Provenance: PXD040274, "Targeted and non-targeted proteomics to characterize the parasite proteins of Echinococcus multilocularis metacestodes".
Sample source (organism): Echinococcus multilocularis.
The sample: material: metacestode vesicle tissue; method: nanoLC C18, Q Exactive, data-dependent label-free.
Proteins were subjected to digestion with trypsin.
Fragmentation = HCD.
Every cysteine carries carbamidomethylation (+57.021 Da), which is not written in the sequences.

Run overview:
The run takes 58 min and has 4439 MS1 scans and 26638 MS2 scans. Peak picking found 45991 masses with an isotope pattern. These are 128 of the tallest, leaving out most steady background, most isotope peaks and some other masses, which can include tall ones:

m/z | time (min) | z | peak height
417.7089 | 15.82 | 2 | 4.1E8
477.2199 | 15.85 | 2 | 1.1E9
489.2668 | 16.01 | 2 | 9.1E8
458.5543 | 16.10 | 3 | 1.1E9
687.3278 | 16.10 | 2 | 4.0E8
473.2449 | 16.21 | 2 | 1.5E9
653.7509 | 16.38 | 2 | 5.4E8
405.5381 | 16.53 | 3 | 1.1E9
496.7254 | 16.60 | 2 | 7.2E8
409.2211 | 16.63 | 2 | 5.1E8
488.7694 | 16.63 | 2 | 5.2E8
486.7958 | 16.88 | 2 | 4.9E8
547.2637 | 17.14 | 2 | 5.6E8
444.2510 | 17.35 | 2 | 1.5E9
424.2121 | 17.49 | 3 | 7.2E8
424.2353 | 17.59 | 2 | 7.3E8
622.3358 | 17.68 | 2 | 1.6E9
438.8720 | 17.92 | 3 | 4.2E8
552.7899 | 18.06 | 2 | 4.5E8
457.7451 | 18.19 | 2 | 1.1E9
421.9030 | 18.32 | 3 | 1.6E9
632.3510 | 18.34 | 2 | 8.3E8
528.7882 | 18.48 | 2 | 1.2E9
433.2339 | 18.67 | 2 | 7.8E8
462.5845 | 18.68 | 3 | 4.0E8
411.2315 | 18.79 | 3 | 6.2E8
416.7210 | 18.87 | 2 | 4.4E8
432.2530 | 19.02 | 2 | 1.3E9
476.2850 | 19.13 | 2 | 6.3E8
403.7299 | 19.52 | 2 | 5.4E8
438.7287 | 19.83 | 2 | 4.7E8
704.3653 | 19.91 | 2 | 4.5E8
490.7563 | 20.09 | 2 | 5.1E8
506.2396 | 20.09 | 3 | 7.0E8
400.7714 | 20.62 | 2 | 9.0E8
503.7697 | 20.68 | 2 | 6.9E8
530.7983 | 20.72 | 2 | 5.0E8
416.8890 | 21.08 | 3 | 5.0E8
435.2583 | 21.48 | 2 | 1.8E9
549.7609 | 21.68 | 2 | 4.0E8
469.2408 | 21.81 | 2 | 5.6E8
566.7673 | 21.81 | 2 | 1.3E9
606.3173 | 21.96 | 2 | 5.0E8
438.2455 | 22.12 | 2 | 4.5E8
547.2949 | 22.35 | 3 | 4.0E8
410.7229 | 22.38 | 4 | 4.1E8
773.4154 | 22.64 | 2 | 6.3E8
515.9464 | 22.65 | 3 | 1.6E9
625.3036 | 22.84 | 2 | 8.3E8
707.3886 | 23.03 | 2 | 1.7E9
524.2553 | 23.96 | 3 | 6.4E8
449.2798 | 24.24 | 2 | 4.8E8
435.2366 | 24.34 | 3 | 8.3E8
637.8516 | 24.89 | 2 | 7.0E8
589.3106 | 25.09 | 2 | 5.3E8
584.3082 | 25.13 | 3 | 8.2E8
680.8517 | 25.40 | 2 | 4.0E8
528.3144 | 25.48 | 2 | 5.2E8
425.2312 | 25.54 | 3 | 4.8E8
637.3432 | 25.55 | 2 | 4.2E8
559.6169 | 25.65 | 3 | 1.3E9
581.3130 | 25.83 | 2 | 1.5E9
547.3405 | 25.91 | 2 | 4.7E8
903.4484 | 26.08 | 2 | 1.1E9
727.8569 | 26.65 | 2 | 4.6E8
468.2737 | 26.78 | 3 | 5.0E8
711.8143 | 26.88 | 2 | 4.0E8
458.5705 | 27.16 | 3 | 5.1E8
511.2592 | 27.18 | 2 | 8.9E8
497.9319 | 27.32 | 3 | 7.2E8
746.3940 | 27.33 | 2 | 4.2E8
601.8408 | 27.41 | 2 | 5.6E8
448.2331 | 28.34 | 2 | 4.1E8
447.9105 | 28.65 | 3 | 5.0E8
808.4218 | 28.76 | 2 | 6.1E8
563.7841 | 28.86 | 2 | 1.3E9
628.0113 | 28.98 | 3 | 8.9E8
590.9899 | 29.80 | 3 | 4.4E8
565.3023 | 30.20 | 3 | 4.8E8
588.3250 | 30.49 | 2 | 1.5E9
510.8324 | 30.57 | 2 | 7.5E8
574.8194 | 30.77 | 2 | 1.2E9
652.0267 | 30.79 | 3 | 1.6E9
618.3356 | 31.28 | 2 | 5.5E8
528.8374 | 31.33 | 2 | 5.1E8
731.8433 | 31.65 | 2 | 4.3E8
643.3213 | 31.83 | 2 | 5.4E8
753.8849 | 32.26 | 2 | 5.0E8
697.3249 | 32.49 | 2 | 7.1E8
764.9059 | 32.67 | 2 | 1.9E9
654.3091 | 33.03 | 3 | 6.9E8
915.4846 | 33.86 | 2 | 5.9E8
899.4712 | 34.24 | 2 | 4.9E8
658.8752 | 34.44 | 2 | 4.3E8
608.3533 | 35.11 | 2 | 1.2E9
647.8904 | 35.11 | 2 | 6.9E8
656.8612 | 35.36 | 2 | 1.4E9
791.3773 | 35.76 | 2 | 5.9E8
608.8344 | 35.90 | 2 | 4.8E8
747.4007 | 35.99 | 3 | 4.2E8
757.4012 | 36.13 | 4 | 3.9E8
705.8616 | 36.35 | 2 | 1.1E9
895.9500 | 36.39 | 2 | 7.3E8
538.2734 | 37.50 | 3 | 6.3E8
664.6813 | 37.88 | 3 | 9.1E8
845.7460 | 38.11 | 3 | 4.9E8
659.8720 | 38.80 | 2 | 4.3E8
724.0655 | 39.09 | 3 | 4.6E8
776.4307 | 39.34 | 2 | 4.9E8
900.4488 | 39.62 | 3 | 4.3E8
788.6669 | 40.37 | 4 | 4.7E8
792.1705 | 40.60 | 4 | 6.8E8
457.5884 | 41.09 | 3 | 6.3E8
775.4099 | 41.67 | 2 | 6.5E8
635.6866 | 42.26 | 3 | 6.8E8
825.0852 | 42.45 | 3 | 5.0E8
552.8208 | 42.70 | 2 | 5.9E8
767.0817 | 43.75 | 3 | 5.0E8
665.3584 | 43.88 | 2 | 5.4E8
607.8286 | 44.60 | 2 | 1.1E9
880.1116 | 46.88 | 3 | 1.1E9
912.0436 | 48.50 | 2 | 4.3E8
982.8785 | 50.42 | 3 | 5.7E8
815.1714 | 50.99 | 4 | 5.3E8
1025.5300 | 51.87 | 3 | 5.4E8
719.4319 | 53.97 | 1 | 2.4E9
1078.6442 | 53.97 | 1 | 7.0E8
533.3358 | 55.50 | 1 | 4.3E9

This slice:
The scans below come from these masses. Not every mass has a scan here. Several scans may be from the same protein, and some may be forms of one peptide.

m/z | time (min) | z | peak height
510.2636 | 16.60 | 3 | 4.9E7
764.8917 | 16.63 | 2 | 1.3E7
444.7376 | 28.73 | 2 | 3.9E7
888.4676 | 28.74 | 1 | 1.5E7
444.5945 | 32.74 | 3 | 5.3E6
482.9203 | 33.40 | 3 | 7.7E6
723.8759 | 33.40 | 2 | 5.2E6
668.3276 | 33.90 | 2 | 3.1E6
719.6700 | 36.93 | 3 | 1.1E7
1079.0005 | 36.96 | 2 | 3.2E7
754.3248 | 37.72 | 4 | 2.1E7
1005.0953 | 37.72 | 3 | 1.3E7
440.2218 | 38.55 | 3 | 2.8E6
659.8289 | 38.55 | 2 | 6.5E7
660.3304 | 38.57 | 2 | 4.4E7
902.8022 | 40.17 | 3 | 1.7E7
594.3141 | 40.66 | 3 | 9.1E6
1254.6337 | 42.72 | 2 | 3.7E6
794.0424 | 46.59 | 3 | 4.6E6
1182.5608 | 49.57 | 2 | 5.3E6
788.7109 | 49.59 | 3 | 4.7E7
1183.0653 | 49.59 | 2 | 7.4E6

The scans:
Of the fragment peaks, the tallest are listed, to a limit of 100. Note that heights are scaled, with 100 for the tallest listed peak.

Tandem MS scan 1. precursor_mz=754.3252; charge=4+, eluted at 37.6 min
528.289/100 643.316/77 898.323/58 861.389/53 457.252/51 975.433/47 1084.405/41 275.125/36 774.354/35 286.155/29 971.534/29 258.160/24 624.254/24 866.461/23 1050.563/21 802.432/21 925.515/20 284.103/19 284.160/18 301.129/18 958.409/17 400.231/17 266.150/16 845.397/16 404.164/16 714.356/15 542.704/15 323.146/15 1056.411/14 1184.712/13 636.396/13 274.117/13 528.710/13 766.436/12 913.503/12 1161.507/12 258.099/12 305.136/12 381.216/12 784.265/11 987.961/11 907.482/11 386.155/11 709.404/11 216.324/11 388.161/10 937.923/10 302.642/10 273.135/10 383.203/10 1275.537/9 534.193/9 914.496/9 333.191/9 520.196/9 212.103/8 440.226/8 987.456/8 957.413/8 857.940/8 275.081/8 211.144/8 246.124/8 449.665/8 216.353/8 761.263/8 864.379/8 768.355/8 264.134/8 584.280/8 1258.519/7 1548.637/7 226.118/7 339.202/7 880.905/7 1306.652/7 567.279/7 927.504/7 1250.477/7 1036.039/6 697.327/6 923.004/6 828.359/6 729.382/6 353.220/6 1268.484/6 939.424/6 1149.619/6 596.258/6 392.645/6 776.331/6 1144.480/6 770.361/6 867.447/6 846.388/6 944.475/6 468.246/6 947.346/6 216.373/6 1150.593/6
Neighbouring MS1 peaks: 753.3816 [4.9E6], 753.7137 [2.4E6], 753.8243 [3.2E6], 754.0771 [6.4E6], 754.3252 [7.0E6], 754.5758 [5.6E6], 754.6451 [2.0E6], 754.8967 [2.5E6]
Assignment: HHEGYCNWPSPVSWNWNSMDAGPQR selected as M+2 - 99%
Protein: alpha-L-fucosidase (A0A068Y6A2)
Peak labels:
y3 400.231
y4 457.252
y5 528.289
y6 643.316
y7 774.354
y8 861.389
y9 975.433
y10 1161.507
y11 1275.537
b2 275.125
b3 404.164
b5 624.254
b6^2 392.645
b7 898.323
b7^2 449.665
b8 1084.405
b8^2 542.704
b10 1268.484
b13^2 776.331
y2-17 286.155
y3-17 383.203
y4-17 440.226
y9-18 957.413
y9-17 958.409
y10-17 1144.480
y11-17 1258.519
y15-17^2 864.379
b3-18 386.155
b8-17^2 534.193
b10-18 1250.477
a5 596.258
a8 1056.411
int PQ 226.118
int SW-28 246.124
int SPV-18 266.150
int NW-28 273.135
int SW 274.117
int CN 275.081
int SPV 284.160
int NW 301.129
int PSPV 381.216
int SWN 388.161
int PSPVS 468.246
int PVSWN 584.280
int PVSWNW 770.361

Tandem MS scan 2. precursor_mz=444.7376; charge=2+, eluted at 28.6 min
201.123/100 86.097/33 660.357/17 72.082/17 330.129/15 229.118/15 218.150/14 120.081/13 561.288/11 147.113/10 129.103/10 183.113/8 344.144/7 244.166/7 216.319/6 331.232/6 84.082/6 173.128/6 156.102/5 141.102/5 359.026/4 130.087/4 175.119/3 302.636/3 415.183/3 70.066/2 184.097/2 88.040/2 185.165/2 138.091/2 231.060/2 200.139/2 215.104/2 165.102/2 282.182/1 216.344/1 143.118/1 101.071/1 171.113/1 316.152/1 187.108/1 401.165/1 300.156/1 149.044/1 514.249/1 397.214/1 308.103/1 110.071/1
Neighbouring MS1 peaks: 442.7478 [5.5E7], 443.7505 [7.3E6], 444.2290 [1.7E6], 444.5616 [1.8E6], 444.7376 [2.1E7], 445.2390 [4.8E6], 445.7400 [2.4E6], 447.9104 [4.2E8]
Assignment: DLVDDLAK - 99%
Protein: alpha-L-fucosidase (A0A068Y6A2)
Peak labels:
y1 147.113
y2 218.150
y3 331.232
y5 561.288
y6 660.357
b2 229.118
y1-18 129.103
y1-17 130.087
y2-18 200.139
a1 88.040
a2 201.123
int VD-28 187.108
int VD 215.104
int DD 231.060
int DLA 300.156
int VDD 330.129
int DDL 344.144
int DDLA 415.183
Imm-V 72.082
Imm-K-17 84.082
Imm-L/I 86.097

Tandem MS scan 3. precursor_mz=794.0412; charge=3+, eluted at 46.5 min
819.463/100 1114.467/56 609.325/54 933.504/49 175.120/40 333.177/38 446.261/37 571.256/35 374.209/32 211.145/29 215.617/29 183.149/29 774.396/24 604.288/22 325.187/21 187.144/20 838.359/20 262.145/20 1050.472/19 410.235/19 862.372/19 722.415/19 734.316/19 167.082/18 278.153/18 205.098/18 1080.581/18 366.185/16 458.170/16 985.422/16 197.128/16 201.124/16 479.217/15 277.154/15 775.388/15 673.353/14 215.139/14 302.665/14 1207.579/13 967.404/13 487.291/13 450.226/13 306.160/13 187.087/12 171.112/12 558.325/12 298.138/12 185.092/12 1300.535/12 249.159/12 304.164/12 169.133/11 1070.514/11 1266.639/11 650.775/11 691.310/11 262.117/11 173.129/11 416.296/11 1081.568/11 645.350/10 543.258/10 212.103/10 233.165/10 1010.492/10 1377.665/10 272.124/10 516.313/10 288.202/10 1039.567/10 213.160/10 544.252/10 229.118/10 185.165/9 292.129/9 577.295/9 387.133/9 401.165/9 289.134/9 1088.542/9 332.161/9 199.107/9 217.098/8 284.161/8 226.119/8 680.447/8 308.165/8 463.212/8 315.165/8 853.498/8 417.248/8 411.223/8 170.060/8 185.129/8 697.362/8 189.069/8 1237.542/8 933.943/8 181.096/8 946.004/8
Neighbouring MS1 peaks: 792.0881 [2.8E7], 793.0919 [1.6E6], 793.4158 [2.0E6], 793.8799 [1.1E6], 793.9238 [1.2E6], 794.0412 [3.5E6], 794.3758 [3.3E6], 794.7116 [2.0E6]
Assignment: FGVYHSM(+15.99)FEWFNPLYLADK - 99%
Protein: alpha-L-fucosidase (A0A068Y6A2)
Peak labels:
y2 262.145
y3 333.177
y4 446.261
y5 609.325
y6 722.415
y7 819.463
y7^2 410.235
y8 933.504
y9 1080.581
y10 1266.639
b2 205.098
b3 304.164
b5 604.288
b6 691.310
b7 838.359
b8 985.422
b9 1114.467
b10 1300.535
b10^2 650.775
y3-18 315.165
y11-18 1377.665
b2-18 187.087
b8-18 967.404
b9-64 1050.472
int NPL 325.187
int PLY 374.209
int PLYL 487.291
int PLYLA 558.325
int PLYLAD 673.353

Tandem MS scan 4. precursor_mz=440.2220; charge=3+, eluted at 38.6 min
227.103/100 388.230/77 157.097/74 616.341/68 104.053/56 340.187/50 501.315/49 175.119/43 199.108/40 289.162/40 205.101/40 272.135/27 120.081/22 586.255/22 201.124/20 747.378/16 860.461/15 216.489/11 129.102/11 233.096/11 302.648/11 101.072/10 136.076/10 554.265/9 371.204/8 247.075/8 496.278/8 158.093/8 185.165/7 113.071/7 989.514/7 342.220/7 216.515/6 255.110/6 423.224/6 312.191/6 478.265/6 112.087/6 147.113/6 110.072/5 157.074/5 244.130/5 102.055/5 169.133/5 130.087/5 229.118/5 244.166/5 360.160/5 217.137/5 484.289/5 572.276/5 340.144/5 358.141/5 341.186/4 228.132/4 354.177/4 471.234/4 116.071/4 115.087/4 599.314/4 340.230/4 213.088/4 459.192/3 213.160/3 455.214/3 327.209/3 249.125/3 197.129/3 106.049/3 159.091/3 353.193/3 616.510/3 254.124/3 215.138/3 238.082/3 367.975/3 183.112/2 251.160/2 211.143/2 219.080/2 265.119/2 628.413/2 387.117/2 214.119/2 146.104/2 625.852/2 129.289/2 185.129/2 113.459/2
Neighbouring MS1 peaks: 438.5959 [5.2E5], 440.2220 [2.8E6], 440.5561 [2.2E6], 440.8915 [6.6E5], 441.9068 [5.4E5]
Assignment: TMPELMDLVNR - 99%
Protein: alpha-L-fucosidase (A0A068Y6A2)
Peak labels:
y1 175.119
y2 289.162
y3 388.230
y4 501.315
y4^2 251.160
y5 616.341
y6 747.378
y7 860.461
y8 989.514
b2 233.096
b4 459.192
b5 572.276
y1-17 158.093
y2-17 272.135
y3-17 371.204
y4-17 484.289
y5-17 599.314
b5-18 554.265
a2 205.101
int LV-28 185.165
int PE-28 199.108
int DL-28 201.124
int LV 213.160
int VN 214.119
int MD-28 219.080
int PE 227.103
int DL 229.118
int MD 247.075
int PEL 340.187
int MPE 358.141
int LMD 360.160
int PELMD 586.255
Imm-E 102.055
Imm-M 104.053
Imm-R-17 112.087

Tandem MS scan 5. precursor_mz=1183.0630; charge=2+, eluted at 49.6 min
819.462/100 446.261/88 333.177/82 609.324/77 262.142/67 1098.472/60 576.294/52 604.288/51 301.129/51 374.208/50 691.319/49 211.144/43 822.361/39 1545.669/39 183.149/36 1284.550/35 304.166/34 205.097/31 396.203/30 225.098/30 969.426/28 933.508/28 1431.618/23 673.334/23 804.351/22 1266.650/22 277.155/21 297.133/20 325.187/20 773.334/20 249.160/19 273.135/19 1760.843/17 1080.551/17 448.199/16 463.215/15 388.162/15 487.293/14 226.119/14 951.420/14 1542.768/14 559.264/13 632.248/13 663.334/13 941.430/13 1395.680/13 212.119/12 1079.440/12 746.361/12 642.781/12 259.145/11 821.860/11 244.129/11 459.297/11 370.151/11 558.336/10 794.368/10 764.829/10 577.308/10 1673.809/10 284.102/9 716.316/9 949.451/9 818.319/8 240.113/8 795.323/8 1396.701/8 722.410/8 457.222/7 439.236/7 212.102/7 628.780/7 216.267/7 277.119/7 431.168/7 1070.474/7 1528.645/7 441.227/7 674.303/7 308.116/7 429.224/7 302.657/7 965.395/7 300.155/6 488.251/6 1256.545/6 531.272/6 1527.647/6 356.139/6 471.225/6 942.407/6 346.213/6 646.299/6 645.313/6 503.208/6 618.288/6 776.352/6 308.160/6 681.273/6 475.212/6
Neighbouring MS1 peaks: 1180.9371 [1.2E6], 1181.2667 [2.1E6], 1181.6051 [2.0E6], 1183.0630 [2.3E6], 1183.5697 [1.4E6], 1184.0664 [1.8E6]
Assignment: FGVYHSMFEWFNPLYLADK selected as M+1 - 99%
Protein: alpha-L-fucosidase (A0A068Y6A2)
Peak labels:
y2 262.142
y3 333.177
y4 446.261
y5 609.324
y6 722.410
y7 819.462
y8 933.508
y10 1266.650
y12 1542.768
y13 1673.809
y14 1760.843
y15^2 949.451
b2 205.097
b3 304.166
b5 604.288
b6 691.319
b7 822.361
b8 969.426
b9 1098.472
b10 1284.550
b10^2 642.781
b11 1431.618
b11^2 716.316
b12 1545.669
b12^2 773.334
b13^2 821.860
y2-18 244.129
b7-18 804.351
b8-18 951.420
b12-18 1527.647
b12-17 1528.645
b12-17^2 764.829
a5 576.294
a7 794.368
a8 941.430
a9 1070.474
int PL-28 183.149
int PL 211.144
int NP 212.102
int HS 225.098
int LY-28 249.160
int YH-28 273.135
int FE 277.119
int LY 277.155
int LAD 300.155
int YH 301.129
int NPL 325.187
int HSM 356.139
int YHS-18 370.151
int PLY 374.208
int YHS 388.162
int WFN 448.199
int GVYH 457.222
int YLAD 463.215
int PLYL 487.293
int NPLY 488.251
int HSMF 503.208

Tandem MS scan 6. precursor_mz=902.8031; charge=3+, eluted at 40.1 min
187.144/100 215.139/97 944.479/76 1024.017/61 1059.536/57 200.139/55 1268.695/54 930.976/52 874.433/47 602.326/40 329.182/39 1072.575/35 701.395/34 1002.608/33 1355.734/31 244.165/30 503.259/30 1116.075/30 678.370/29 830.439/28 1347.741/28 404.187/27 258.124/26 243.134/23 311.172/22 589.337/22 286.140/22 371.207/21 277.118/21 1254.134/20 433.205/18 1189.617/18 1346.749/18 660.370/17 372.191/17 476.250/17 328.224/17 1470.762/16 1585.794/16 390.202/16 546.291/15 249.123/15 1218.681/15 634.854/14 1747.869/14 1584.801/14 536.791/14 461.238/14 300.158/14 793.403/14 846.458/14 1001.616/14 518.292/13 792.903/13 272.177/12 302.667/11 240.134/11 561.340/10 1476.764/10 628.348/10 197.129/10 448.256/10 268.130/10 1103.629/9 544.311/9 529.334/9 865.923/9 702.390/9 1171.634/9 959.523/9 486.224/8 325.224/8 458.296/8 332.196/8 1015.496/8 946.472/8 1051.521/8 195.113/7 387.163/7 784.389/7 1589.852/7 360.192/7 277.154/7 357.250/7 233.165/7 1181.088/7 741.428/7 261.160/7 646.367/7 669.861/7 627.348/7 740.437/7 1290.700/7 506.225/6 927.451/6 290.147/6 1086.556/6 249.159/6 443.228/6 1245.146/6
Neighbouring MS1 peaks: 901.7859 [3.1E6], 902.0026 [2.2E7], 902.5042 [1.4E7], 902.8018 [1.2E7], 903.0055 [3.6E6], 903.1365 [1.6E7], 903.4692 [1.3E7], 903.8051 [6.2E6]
Assignment: AKEFLAWLYNDSPVKNEVVVNDR - 99%
Protein: alpha-L-fucosidase (A0A068Y6A2)
Peak labels:
y2 290.147
y3 404.187
y4 503.259
y5 602.326
y6 701.395
y7 830.439
y8 944.479
y9 1072.575
y9^2 536.791
y10 1171.634
y11 1268.695
y11^2 634.854
y12 1355.734
y12^2 678.370
y13 1470.762
y14 1584.801
y14^2 792.903
y15 1747.869
y15^2 874.433
y16^2 930.976
y17^2 1024.017
y18^2 1059.536
y19^2 1116.075
y20^2 1189.617
y21^2 1254.134
b2 200.139
b3 329.182
b4 476.250
b5 589.337
b6 660.370
b7 846.458
b8 959.523
y3-17 387.163
y8-17 927.451
y12-17^2 669.861
y14-17^2 784.389
y15-17^2 865.923
y17-17^2 1015.496
y20-17^2 1181.088
b3-18 311.172
a4 448.256
a5 561.340
int PV 197.129
int FL-28 233.165
int EF-28 249.123
int LY-28 249.159
int AW 258.124
int FL 261.160
int EF 277.118
int LY 277.154
int PVK 325.224
int FLA 332.196
int LAW 371.207
int KNE 372.191
int EFL 390.202
int EFLA 461.238
int LYND 506.225
y14^2 13C 793.403
y14 13C 1585.794

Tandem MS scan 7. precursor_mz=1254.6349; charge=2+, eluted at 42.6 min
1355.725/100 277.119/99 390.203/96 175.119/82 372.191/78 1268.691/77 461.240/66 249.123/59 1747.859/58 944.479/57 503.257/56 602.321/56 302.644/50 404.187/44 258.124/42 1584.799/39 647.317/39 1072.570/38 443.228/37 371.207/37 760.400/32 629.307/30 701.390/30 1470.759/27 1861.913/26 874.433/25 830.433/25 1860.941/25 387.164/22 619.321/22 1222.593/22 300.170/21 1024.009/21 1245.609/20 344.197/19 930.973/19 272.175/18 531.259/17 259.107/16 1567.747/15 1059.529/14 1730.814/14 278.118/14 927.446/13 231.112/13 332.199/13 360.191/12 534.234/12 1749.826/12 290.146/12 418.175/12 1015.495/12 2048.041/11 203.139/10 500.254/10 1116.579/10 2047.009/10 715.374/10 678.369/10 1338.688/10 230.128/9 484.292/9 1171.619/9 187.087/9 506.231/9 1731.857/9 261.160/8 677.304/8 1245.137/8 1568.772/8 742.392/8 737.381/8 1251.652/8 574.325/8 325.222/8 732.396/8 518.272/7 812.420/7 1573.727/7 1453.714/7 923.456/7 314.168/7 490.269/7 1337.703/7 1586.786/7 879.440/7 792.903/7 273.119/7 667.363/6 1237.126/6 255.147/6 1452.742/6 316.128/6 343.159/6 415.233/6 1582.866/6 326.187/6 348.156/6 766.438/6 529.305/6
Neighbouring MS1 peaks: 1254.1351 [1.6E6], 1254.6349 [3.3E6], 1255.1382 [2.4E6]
Assignment: EFLAWLYNDSPVKNEVVVNDR selected as M+1 - 99%
Protein: alpha-L-fucosidase (A0A068Y6A2)
Peak labels:
y1 175.119
y2 290.146
y3 404.187
y4 503.257
y5 602.321
y6 701.390
y7 830.433
y8 944.479
y9 1072.570
y11 1268.691
y12 1355.725
y12^2 678.369
y13 1470.759
y14 1584.799
y14^2 792.903
y15 1747.859
y15^2 874.433
y16 1860.941
y16^2 930.973
y17 2047.009
y17^2 1024.009
y18^2 1059.529
b2 277.119
b3 390.203
b4 461.240
b5 647.317
b6 760.400
b7 923.456
y2-17 273.119
y3-17 387.164
y7-18 812.420
y8-17 927.446
y11-17 1251.652
y12-18 1337.703
y12-17 1338.688
y13-18 1452.742
y13-17 1453.714
y14-17 1567.747
y15-17 1730.814
y17-17^2 1015.495
b2-18 259.107
b3-18 372.191
b4-18 443.228
b5-18 629.307
b6-18 742.392
a2 249.123
a5 619.321
prec-18^2 1245.137
prec-17^2 1245.609
int AW-28 230.128
int AW 258.124
int FL 261.160
int WL-28 272.175
int WL 300.170
int PVK 325.222
int FLA 332.199
int NEV 343.159
int LAW 371.207
int LAWL 484.292
int FLAW 518.272

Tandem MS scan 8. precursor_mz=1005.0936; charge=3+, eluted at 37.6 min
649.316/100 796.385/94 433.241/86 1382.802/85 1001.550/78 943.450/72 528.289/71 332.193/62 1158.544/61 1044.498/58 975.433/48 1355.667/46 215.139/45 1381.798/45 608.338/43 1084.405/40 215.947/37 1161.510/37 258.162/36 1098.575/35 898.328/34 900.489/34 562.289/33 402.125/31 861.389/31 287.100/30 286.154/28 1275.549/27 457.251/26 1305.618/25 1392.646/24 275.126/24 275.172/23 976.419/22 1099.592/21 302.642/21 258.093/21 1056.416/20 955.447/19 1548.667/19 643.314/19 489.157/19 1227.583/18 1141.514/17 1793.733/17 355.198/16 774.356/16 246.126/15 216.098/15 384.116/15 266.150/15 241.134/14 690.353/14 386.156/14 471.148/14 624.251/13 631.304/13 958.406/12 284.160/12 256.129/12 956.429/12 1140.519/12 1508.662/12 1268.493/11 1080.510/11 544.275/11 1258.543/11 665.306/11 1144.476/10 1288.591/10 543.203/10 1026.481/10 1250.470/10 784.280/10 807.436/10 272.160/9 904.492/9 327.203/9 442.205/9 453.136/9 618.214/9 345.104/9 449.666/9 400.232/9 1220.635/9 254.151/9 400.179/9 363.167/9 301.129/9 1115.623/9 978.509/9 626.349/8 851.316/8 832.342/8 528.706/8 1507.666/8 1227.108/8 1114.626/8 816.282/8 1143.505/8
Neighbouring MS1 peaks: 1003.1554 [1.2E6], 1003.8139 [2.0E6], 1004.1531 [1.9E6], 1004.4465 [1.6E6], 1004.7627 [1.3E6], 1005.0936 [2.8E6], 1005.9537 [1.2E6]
Assignment: HHEGYCNWPSPVSWNWNSMDAGPQR selected as M+1 - 99%
Protein: alpha-L-fucosidase (A0A068Y6A2)
Peak labels:
y3 400.232
y4 457.251
y5 528.289
y6 643.314
y7 774.356
y8 861.389
y9 975.433
y10 1161.510
y11 1275.549
y13 1548.667
b2 275.126
b5 624.251
b6 784.280
b7 898.328
b7^2 449.666
b8 1084.405
b10 1268.493
y2-17 286.154
y9-17 958.406
y10-18 1143.505
y10-17 1144.476
y17-17^2 956.429
b3-18 386.156
b10-18 1250.470
a8 1056.416
int SPV-18 266.150
int SPV 284.160

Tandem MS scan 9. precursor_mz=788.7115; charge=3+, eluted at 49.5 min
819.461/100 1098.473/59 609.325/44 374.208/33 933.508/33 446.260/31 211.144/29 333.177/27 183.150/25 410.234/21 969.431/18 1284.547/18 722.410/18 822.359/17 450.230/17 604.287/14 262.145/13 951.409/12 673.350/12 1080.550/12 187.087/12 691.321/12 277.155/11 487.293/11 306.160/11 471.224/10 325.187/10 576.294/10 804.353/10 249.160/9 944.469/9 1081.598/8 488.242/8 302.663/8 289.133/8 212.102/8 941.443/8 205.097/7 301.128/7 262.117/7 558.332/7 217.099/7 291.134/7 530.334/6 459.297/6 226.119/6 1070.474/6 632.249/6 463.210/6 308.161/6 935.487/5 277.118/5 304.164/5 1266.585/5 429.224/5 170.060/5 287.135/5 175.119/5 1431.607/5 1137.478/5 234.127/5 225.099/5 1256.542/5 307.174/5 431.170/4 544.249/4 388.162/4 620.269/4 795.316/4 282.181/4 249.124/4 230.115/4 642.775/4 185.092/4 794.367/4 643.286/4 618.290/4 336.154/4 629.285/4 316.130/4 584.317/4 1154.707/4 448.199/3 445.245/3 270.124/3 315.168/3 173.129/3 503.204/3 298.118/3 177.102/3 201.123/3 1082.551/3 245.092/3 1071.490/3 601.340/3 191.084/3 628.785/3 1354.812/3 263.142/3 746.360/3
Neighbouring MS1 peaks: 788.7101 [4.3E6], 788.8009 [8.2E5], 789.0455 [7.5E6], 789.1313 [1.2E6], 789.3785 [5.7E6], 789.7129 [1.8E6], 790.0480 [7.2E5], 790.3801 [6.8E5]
Against scan 3, this peptide measures about 15.99 Da lighter. Shared peaks include that scan's b6, y3, y4, y5, y6, y7, y7^2 and y8. Moved by the same mass, divided by the ion's charge: that scan's b7 to 822.359, b8 to 969.431, b9 to 1098.473, b10 to 1284.547, b10^2 to 642.775.
Assignment: FGVYHSMFEWFNPLYLADK - 99%
Protein: alpha-L-fucosidase (A0A068Y6A2)
Peak labels:
y3 333.177
y4 446.260
y5 609.325
y6 722.410
y7 819.461
y7^2 410.234
y8 933.508
b2 205.097
b3 304.164
b5 604.287
b6 691.321
b7 822.359
b8 969.431
b9 1098.473
b10 1284.547
b10^2 642.775
b11 1431.607
y3-18 315.168
b2-18 187.087
b7-18 804.353
b8-18 951.409
a2 177.102
a5 576.294
a7 794.367
a9 1070.474
int PL-28 183.150
int PL 211.144
int NP 212.102
int HS 225.099
int FE-28 249.124
int LY-28 249.160
int FN 262.117
int FE 277.118
int LY 277.155
int EW-18 298.118
int YH 301.128
int EW 316.130
int NPL 325.187
int PLY 374.208
int YHS 388.162
int WFN 448.199
int PLYL 487.293
int HSMF 503.204
int PLYLA 558.332

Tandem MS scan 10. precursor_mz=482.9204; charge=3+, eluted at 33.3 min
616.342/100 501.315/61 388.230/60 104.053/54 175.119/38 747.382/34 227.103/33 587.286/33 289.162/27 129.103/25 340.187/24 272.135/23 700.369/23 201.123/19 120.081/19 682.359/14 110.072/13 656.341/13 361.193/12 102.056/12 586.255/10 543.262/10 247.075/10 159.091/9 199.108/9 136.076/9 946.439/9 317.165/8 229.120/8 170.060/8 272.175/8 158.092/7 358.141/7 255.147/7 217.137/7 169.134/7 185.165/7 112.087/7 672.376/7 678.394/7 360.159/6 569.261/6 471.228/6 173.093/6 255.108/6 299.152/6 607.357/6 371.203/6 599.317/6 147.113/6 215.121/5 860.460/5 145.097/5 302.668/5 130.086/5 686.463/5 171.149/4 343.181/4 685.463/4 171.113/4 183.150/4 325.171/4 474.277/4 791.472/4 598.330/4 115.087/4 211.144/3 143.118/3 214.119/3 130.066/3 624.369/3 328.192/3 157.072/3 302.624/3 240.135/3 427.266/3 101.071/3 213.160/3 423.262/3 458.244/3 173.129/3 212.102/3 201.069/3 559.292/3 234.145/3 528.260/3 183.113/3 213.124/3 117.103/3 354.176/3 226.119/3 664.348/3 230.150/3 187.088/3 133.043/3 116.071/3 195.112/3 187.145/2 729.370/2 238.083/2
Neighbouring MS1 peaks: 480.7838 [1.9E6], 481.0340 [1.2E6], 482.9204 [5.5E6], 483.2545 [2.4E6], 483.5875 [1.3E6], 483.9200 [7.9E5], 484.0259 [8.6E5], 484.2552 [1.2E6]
Against scan 4, this peptide measures about 128.10 Da heavier. The peaks in common include scan 4's y1, y2, y3, y4, y5, y6 and y7. Moved by the same mass: scan 4's b2 to 361.193 (b3 here), b4 to 587.286 (b5 here), b5 to 700.369 (b6 here).
Assignment: KTMPELMDLVNR - 99%
Protein: alpha-L-fucosidase (A0A068Y6A2)
Peak labels:
y1 175.119
y2 289.162
y3 388.230
y4 501.315
y5 616.342
y6 747.382
y7 860.460
b2 230.150
b3 361.193
b4 458.244
b5 587.286
b6 700.369
b8 946.439
y1-17 158.092
y2-17 272.135
y3-17 371.203
y5-18 598.330
y5-17 599.317
y6-18 729.370
b2-17 213.124
b3-18 343.181
b6-18 682.359
a5 559.292
a6 672.376
int LV-28 185.165
int PE-28 199.108
int DL-28 201.123
int LV 213.160
int VN 214.119
int PE 227.103
int DL 229.120
int MD 247.075
int PEL 340.187
int MPE 358.141
int LMD 360.159
int MPEL 471.228
int PELMD 586.255
Imm-E 102.056
Imm-M 104.053
Imm-R-17 112.087

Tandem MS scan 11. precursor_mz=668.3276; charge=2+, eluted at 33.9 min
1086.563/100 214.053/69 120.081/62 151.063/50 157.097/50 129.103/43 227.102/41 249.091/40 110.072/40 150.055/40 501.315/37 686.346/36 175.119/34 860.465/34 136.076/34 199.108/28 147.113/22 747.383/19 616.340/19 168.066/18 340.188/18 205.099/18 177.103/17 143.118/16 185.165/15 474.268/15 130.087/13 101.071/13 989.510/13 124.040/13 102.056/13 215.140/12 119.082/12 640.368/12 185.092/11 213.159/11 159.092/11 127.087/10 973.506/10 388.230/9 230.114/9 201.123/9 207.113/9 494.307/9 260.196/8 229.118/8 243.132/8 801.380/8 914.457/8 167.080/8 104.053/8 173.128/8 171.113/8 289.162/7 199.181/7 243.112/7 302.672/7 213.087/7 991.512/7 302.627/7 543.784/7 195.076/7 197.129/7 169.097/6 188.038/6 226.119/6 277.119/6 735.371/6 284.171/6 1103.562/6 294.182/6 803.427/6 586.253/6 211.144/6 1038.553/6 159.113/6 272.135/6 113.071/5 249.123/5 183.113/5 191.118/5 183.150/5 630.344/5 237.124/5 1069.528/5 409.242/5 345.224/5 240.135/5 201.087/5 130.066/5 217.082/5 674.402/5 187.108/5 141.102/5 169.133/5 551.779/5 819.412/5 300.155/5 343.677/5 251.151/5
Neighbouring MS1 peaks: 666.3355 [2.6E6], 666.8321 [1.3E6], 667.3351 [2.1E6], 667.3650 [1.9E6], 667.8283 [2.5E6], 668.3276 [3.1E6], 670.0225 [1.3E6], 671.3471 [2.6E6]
Assignment: TM(+15.99)PELMDLVNR selected as M+1 - 99%
Protein: alpha-L-fucosidase (A0A068Y6A2)
Peak labels:
y1 175.119
y2 289.162
y3 388.230
y4 501.315
y5 616.340
y6 747.383
y7 860.465
y8 989.510
y9 1086.563
y9^2 543.784
b2 249.091
y2-17 272.135
y9-17 1069.528
b2-64 185.092
int PEL 340.188
int PELMD 586.253
Imm-E 102.056
Imm-M 104.053

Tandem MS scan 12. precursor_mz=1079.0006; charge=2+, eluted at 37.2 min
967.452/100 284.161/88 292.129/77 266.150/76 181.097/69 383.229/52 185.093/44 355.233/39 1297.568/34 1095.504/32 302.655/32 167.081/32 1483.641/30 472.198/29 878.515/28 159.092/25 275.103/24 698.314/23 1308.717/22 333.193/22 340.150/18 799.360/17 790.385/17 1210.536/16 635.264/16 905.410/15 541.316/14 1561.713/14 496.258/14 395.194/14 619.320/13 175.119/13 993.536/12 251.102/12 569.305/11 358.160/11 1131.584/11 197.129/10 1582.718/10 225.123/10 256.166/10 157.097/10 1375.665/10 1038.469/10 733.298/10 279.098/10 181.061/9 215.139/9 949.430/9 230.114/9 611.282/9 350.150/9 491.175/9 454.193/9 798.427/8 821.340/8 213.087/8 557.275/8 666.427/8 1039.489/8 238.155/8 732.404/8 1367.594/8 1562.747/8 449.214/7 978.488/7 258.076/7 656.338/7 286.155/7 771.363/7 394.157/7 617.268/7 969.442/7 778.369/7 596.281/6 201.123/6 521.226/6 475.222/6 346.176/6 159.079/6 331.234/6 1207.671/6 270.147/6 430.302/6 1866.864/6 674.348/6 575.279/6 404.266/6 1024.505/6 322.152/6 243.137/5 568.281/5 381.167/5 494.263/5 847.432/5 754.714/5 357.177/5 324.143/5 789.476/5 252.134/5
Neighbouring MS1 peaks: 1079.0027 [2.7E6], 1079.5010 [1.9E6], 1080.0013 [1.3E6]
Assignment: YQPSVVWSDGAPATSDYWK - 99%
Protein: alpha-L-fucosidase (A0A068Y6A2)
Peak labels:
y2 333.193
y3 496.258
y4 611.282
y5 698.314
y6 799.360
y8 967.452
y10 1095.504
y11 1210.536
y12 1297.568
y13 1483.641
y14 1582.718
b2 292.129
b5 575.279
b6 674.348
y8-18 949.430
b2-17 275.103
b5-18 557.275
b6-18 656.338
int PAT-18 252.134
int PSV-18 266.150
int PAT 270.147
int PSV 284.161
int PATS 357.177
int PSVV 383.229
int PSVVW 569.305
int PATSDY 635.264
Imm-W 159.092

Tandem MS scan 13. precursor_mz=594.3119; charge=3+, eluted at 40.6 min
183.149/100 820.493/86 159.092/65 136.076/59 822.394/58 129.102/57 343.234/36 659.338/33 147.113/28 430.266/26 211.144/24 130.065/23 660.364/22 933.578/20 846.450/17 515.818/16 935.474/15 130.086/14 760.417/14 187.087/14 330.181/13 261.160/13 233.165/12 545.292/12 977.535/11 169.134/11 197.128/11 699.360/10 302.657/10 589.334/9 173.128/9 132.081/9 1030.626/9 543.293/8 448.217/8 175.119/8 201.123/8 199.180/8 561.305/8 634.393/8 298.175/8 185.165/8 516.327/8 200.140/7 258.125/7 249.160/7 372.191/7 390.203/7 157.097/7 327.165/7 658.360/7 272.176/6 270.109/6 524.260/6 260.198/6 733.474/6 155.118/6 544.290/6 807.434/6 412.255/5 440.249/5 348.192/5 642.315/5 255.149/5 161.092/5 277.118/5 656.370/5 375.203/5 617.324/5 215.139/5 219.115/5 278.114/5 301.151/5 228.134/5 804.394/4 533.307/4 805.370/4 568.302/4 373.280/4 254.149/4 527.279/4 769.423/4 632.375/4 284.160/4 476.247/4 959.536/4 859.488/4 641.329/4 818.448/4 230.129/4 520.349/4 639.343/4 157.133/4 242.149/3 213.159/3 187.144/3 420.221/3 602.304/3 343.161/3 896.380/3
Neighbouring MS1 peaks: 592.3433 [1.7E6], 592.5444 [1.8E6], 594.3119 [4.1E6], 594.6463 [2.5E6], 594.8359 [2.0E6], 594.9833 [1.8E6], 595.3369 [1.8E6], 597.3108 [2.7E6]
Relative to scan 6, this peptide measures about 925.47 Da lighter. The peaks in common include that scan's b2, b4, b5, b6, b7 and b8. Shifted by that mass: scan 6's y12 to 430.266 (y4 here), y13 to 545.292 (y5 here), y14 to 659.338 (y6 here), y15 to 822.394 (y7 here).
Assignment: AKEFLAWLYNDSPVK - 99%
Protein: alpha-L-fucosidase (A0A068Y6A2)
Peak labels:
y1 147.113
y3 343.234
y4 430.266
y5 545.292
y6 659.338
y7 822.394
y8 935.474
b2 200.140
b4 476.247
b5 589.334
b6 660.364
b7 846.450
b8 959.536
y1-18 129.102
y1-17 130.086
y4-18 412.255
y5-18 527.279
y6-18 641.329
y6-17 642.315
y7-18 804.394
y7-17 805.370
a6 632.375
int SPV 284.160
int EFL-18 372.191
int EFL 390.203
Imm-Y 136.076
Imm-W 159.092

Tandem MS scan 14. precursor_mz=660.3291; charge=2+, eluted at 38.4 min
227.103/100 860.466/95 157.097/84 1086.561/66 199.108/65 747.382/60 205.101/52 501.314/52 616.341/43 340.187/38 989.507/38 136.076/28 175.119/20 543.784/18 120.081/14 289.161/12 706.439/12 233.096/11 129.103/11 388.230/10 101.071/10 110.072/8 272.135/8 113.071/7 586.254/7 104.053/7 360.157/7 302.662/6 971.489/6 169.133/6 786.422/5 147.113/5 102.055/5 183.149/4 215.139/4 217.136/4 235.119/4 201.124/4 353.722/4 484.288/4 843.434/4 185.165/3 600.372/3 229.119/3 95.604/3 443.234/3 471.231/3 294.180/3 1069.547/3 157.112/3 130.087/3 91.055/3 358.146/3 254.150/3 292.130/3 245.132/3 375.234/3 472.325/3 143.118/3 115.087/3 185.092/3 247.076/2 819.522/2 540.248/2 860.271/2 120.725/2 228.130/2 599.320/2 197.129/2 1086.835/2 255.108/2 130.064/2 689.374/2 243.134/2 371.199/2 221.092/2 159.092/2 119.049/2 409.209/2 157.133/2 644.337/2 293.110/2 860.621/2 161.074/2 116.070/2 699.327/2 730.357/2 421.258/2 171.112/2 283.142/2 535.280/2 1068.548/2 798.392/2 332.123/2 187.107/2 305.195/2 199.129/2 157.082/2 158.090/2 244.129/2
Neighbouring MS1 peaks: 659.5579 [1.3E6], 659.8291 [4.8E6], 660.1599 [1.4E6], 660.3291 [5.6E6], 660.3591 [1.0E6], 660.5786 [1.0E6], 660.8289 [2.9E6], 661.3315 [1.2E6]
Assignment: TMPELMDLVNR selected as M+1 - 99%
Protein: alpha-L-fucosidase (A0A068Y6A2)
Peak labels:
y1 175.119
y2 289.161
y3 388.230
y4 501.314
y5 616.341
y6 747.382
y7 860.466
y8 989.507
y9 1086.561
y9^2 543.784
b2 233.096
y1-17 158.090
y2-17 272.135
y4-17 484.288
y5-17 599.320
y6-17 730.357
y7-17 843.434
y8-18 971.489
y9-18 1068.548
a2 205.101
int PE-28 199.108
int DL-28 201.124
int EL-28 215.139
int LM-28 217.136
int PE 227.103
int DL 229.119
int EL 243.134
int LM 245.132
int MD 247.076
int PEL 340.187
int MPE 358.146
int LMD 360.157
int PELMD 586.254
Imm-E 102.055
Imm-M 104.053
y9-18 13C 1069.547

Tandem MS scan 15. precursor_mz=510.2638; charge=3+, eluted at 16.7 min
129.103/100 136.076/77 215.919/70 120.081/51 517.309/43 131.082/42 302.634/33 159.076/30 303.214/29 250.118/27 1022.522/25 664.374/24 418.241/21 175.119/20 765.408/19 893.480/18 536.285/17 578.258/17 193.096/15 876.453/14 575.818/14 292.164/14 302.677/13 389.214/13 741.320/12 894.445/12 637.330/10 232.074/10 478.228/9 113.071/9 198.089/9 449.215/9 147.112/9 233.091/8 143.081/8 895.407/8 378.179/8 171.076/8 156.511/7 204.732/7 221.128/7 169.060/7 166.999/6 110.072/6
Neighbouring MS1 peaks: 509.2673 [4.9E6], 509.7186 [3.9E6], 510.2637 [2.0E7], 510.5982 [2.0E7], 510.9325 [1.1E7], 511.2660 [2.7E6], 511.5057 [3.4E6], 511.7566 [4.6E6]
Assignment: ASGYKEQTFVDRK - 99%
Protein: alpha-L-fucosidase (A0A068Y6A2)
Peak labels:
y1 147.112
y2 303.214
y3 418.241
y4 517.309
y5 664.374
y7 893.480
y8 1022.522
y9^2 575.818
b2 159.076
y1-18 129.103
y7-17 876.453
b3-18 198.089
a2 131.082
int YK 292.164
int GYKE 478.228
Imm-F 120.081
Imm-Y 136.076
Likely co-fragmented peptide: NYYEACAK, 2+, precursor 509.72. Ions: y3 378.179, y4 449.215, y5 578.258, y6 741.320

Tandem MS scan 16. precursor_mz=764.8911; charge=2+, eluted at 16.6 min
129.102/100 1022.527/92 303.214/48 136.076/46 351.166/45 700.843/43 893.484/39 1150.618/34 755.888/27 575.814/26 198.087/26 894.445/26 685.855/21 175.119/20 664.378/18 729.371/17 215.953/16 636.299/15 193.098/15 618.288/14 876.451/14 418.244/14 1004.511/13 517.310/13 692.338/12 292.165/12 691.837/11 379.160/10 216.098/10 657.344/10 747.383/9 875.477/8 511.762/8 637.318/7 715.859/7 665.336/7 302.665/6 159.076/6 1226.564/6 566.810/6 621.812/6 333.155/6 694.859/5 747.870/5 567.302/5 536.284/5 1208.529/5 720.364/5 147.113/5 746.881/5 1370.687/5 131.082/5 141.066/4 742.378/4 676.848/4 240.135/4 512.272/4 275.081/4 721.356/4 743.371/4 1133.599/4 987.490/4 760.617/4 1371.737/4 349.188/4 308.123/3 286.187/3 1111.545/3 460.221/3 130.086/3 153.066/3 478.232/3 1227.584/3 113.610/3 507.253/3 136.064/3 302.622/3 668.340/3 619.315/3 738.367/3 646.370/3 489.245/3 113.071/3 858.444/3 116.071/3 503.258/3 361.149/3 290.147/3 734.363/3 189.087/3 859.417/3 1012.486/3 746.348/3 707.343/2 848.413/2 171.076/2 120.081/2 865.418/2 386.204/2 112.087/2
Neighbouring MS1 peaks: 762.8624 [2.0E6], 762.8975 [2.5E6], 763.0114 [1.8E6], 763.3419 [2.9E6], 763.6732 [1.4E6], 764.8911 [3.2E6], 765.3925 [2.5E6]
The same neutral mass as scan 15, in a different charge state and at about the same time. The peaks in common include scan 15's y1, y2, y3, y4, y5, y7, y8 and y9^2.
Assignment: ASGYKEQTFVDRK - 99%
Protein: alpha-L-fucosidase (A0A068Y6A2)
Peak labels:
y1 147.113
y2 303.214
y3 418.244
y4 517.310
y5 664.378
y7 893.484
y8 1022.527
y8^2 511.762
y9 1150.618
y9^2 575.814
y10^2 657.344
y11^2 685.855
y12^2 729.371
b2 159.076
b3 216.098
b4 379.160
b5 507.253
b6 636.299
b10 1111.545
b11 1226.564
b12^2 691.837
y1-18 129.102
y1-17 130.086
y2-17 286.187
y5-18 646.370
y7-18 875.477
y7-17 876.451
y8-18 1004.511
y8-17^2 503.258
y9-17 1133.599
y9-18^2 566.810
y9-17^2 567.302
y11-18^2 676.848
y12-18^2 720.364
b2-18 141.066
b3-18 198.087
b4-18 361.149
b5-18 489.245
b6-18 618.288
b7-18 746.348
a2 131.082
a4 351.166
prec-18^2 755.888
int YK 292.165
int SGY 308.123
int GYK 349.188
int KEQ 386.204
int GYKE 478.232
Imm-R-17 112.087
Imm-F 120.081
Imm-Y 136.076
b12^2 13C 692.338

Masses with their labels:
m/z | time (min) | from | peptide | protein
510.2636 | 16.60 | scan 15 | ASGYKEQTFVDRK | alpha-L-fucosidase (A0A068Y6A2)
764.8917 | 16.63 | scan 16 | ASGYKEQTFVDRK | alpha-L-fucosidase (A0A068Y6A2)
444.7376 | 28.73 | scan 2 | DLVDDLAK | alpha-L-fucosidase (A0A068Y6A2)
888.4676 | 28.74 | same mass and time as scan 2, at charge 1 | DLVDDLAK | alpha-L-fucosidase (A0A068Y6A2)
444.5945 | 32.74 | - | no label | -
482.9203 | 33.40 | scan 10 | KTMPELMDLVNR | alpha-L-fucosidase (A0A068Y6A2)
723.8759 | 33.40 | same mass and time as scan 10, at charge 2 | KTMPELMDLVNR | alpha-L-fucosidase (A0A068Y6A2)
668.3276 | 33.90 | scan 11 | TM(+15.99)PELMDLVNR selected as M+1 | alpha-L-fucosidase (A0A068Y6A2)
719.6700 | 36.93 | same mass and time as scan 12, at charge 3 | YQPSVVWSDGAPATSDYWK | alpha-L-fucosidase (A0A068Y6A2)
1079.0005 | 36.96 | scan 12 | YQPSVVWSDGAPATSDYWK | alpha-L-fucosidase (A0A068Y6A2)
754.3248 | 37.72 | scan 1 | HHEGYCNWPSPVSWNWNSMDAGPQR selected as M+2 | alpha-L-fucosidase (A0A068Y6A2)
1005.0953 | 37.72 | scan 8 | HHEGYCNWPSPVSWNWNSMDAGPQR selected as M+1 | alpha-L-fucosidase (A0A068Y6A2)
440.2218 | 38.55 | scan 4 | TMPELMDLVNR | alpha-L-fucosidase (A0A068Y6A2)
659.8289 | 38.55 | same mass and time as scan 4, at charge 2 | TMPELMDLVNR | alpha-L-fucosidase (A0A068Y6A2)
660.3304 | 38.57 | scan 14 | TMPELMDLVNR selected as M+1 | alpha-L-fucosidase (A0A068Y6A2)
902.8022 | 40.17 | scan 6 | AKEFLAWLYNDSPVKNEVVVNDR | alpha-L-fucosidase (A0A068Y6A2)
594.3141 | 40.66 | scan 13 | AKEFLAWLYNDSPVK | alpha-L-fucosidase (A0A068Y6A2)
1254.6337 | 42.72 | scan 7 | EFLAWLYNDSPVKNEVVVNDR selected as M+1 | alpha-L-fucosidase (A0A068Y6A2)
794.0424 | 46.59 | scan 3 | FGVYHSM(+15.99)FEWFNPLYLADK | alpha-L-fucosidase (A0A068Y6A2)
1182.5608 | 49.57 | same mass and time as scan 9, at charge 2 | FGVYHSMFEWFNPLYLADK | alpha-L-fucosidase (A0A068Y6A2)
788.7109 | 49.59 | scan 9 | FGVYHSMFEWFNPLYLADK | alpha-L-fucosidase (A0A068Y6A2)
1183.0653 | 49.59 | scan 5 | FGVYHSMFEWFNPLYLADK selected as M+1 | alpha-L-fucosidase (A0A068Y6A2)

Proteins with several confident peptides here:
- Scans 1, 2, 3, 4, 5, 6, 7, 8, 9, 10, 11, 12, 13, 14, 15 and 16: 10 peptides of alpha-L-fucosidase (A0A068Y6A2). These scans cover residues 129-161 and 171-255 of its 469 residues.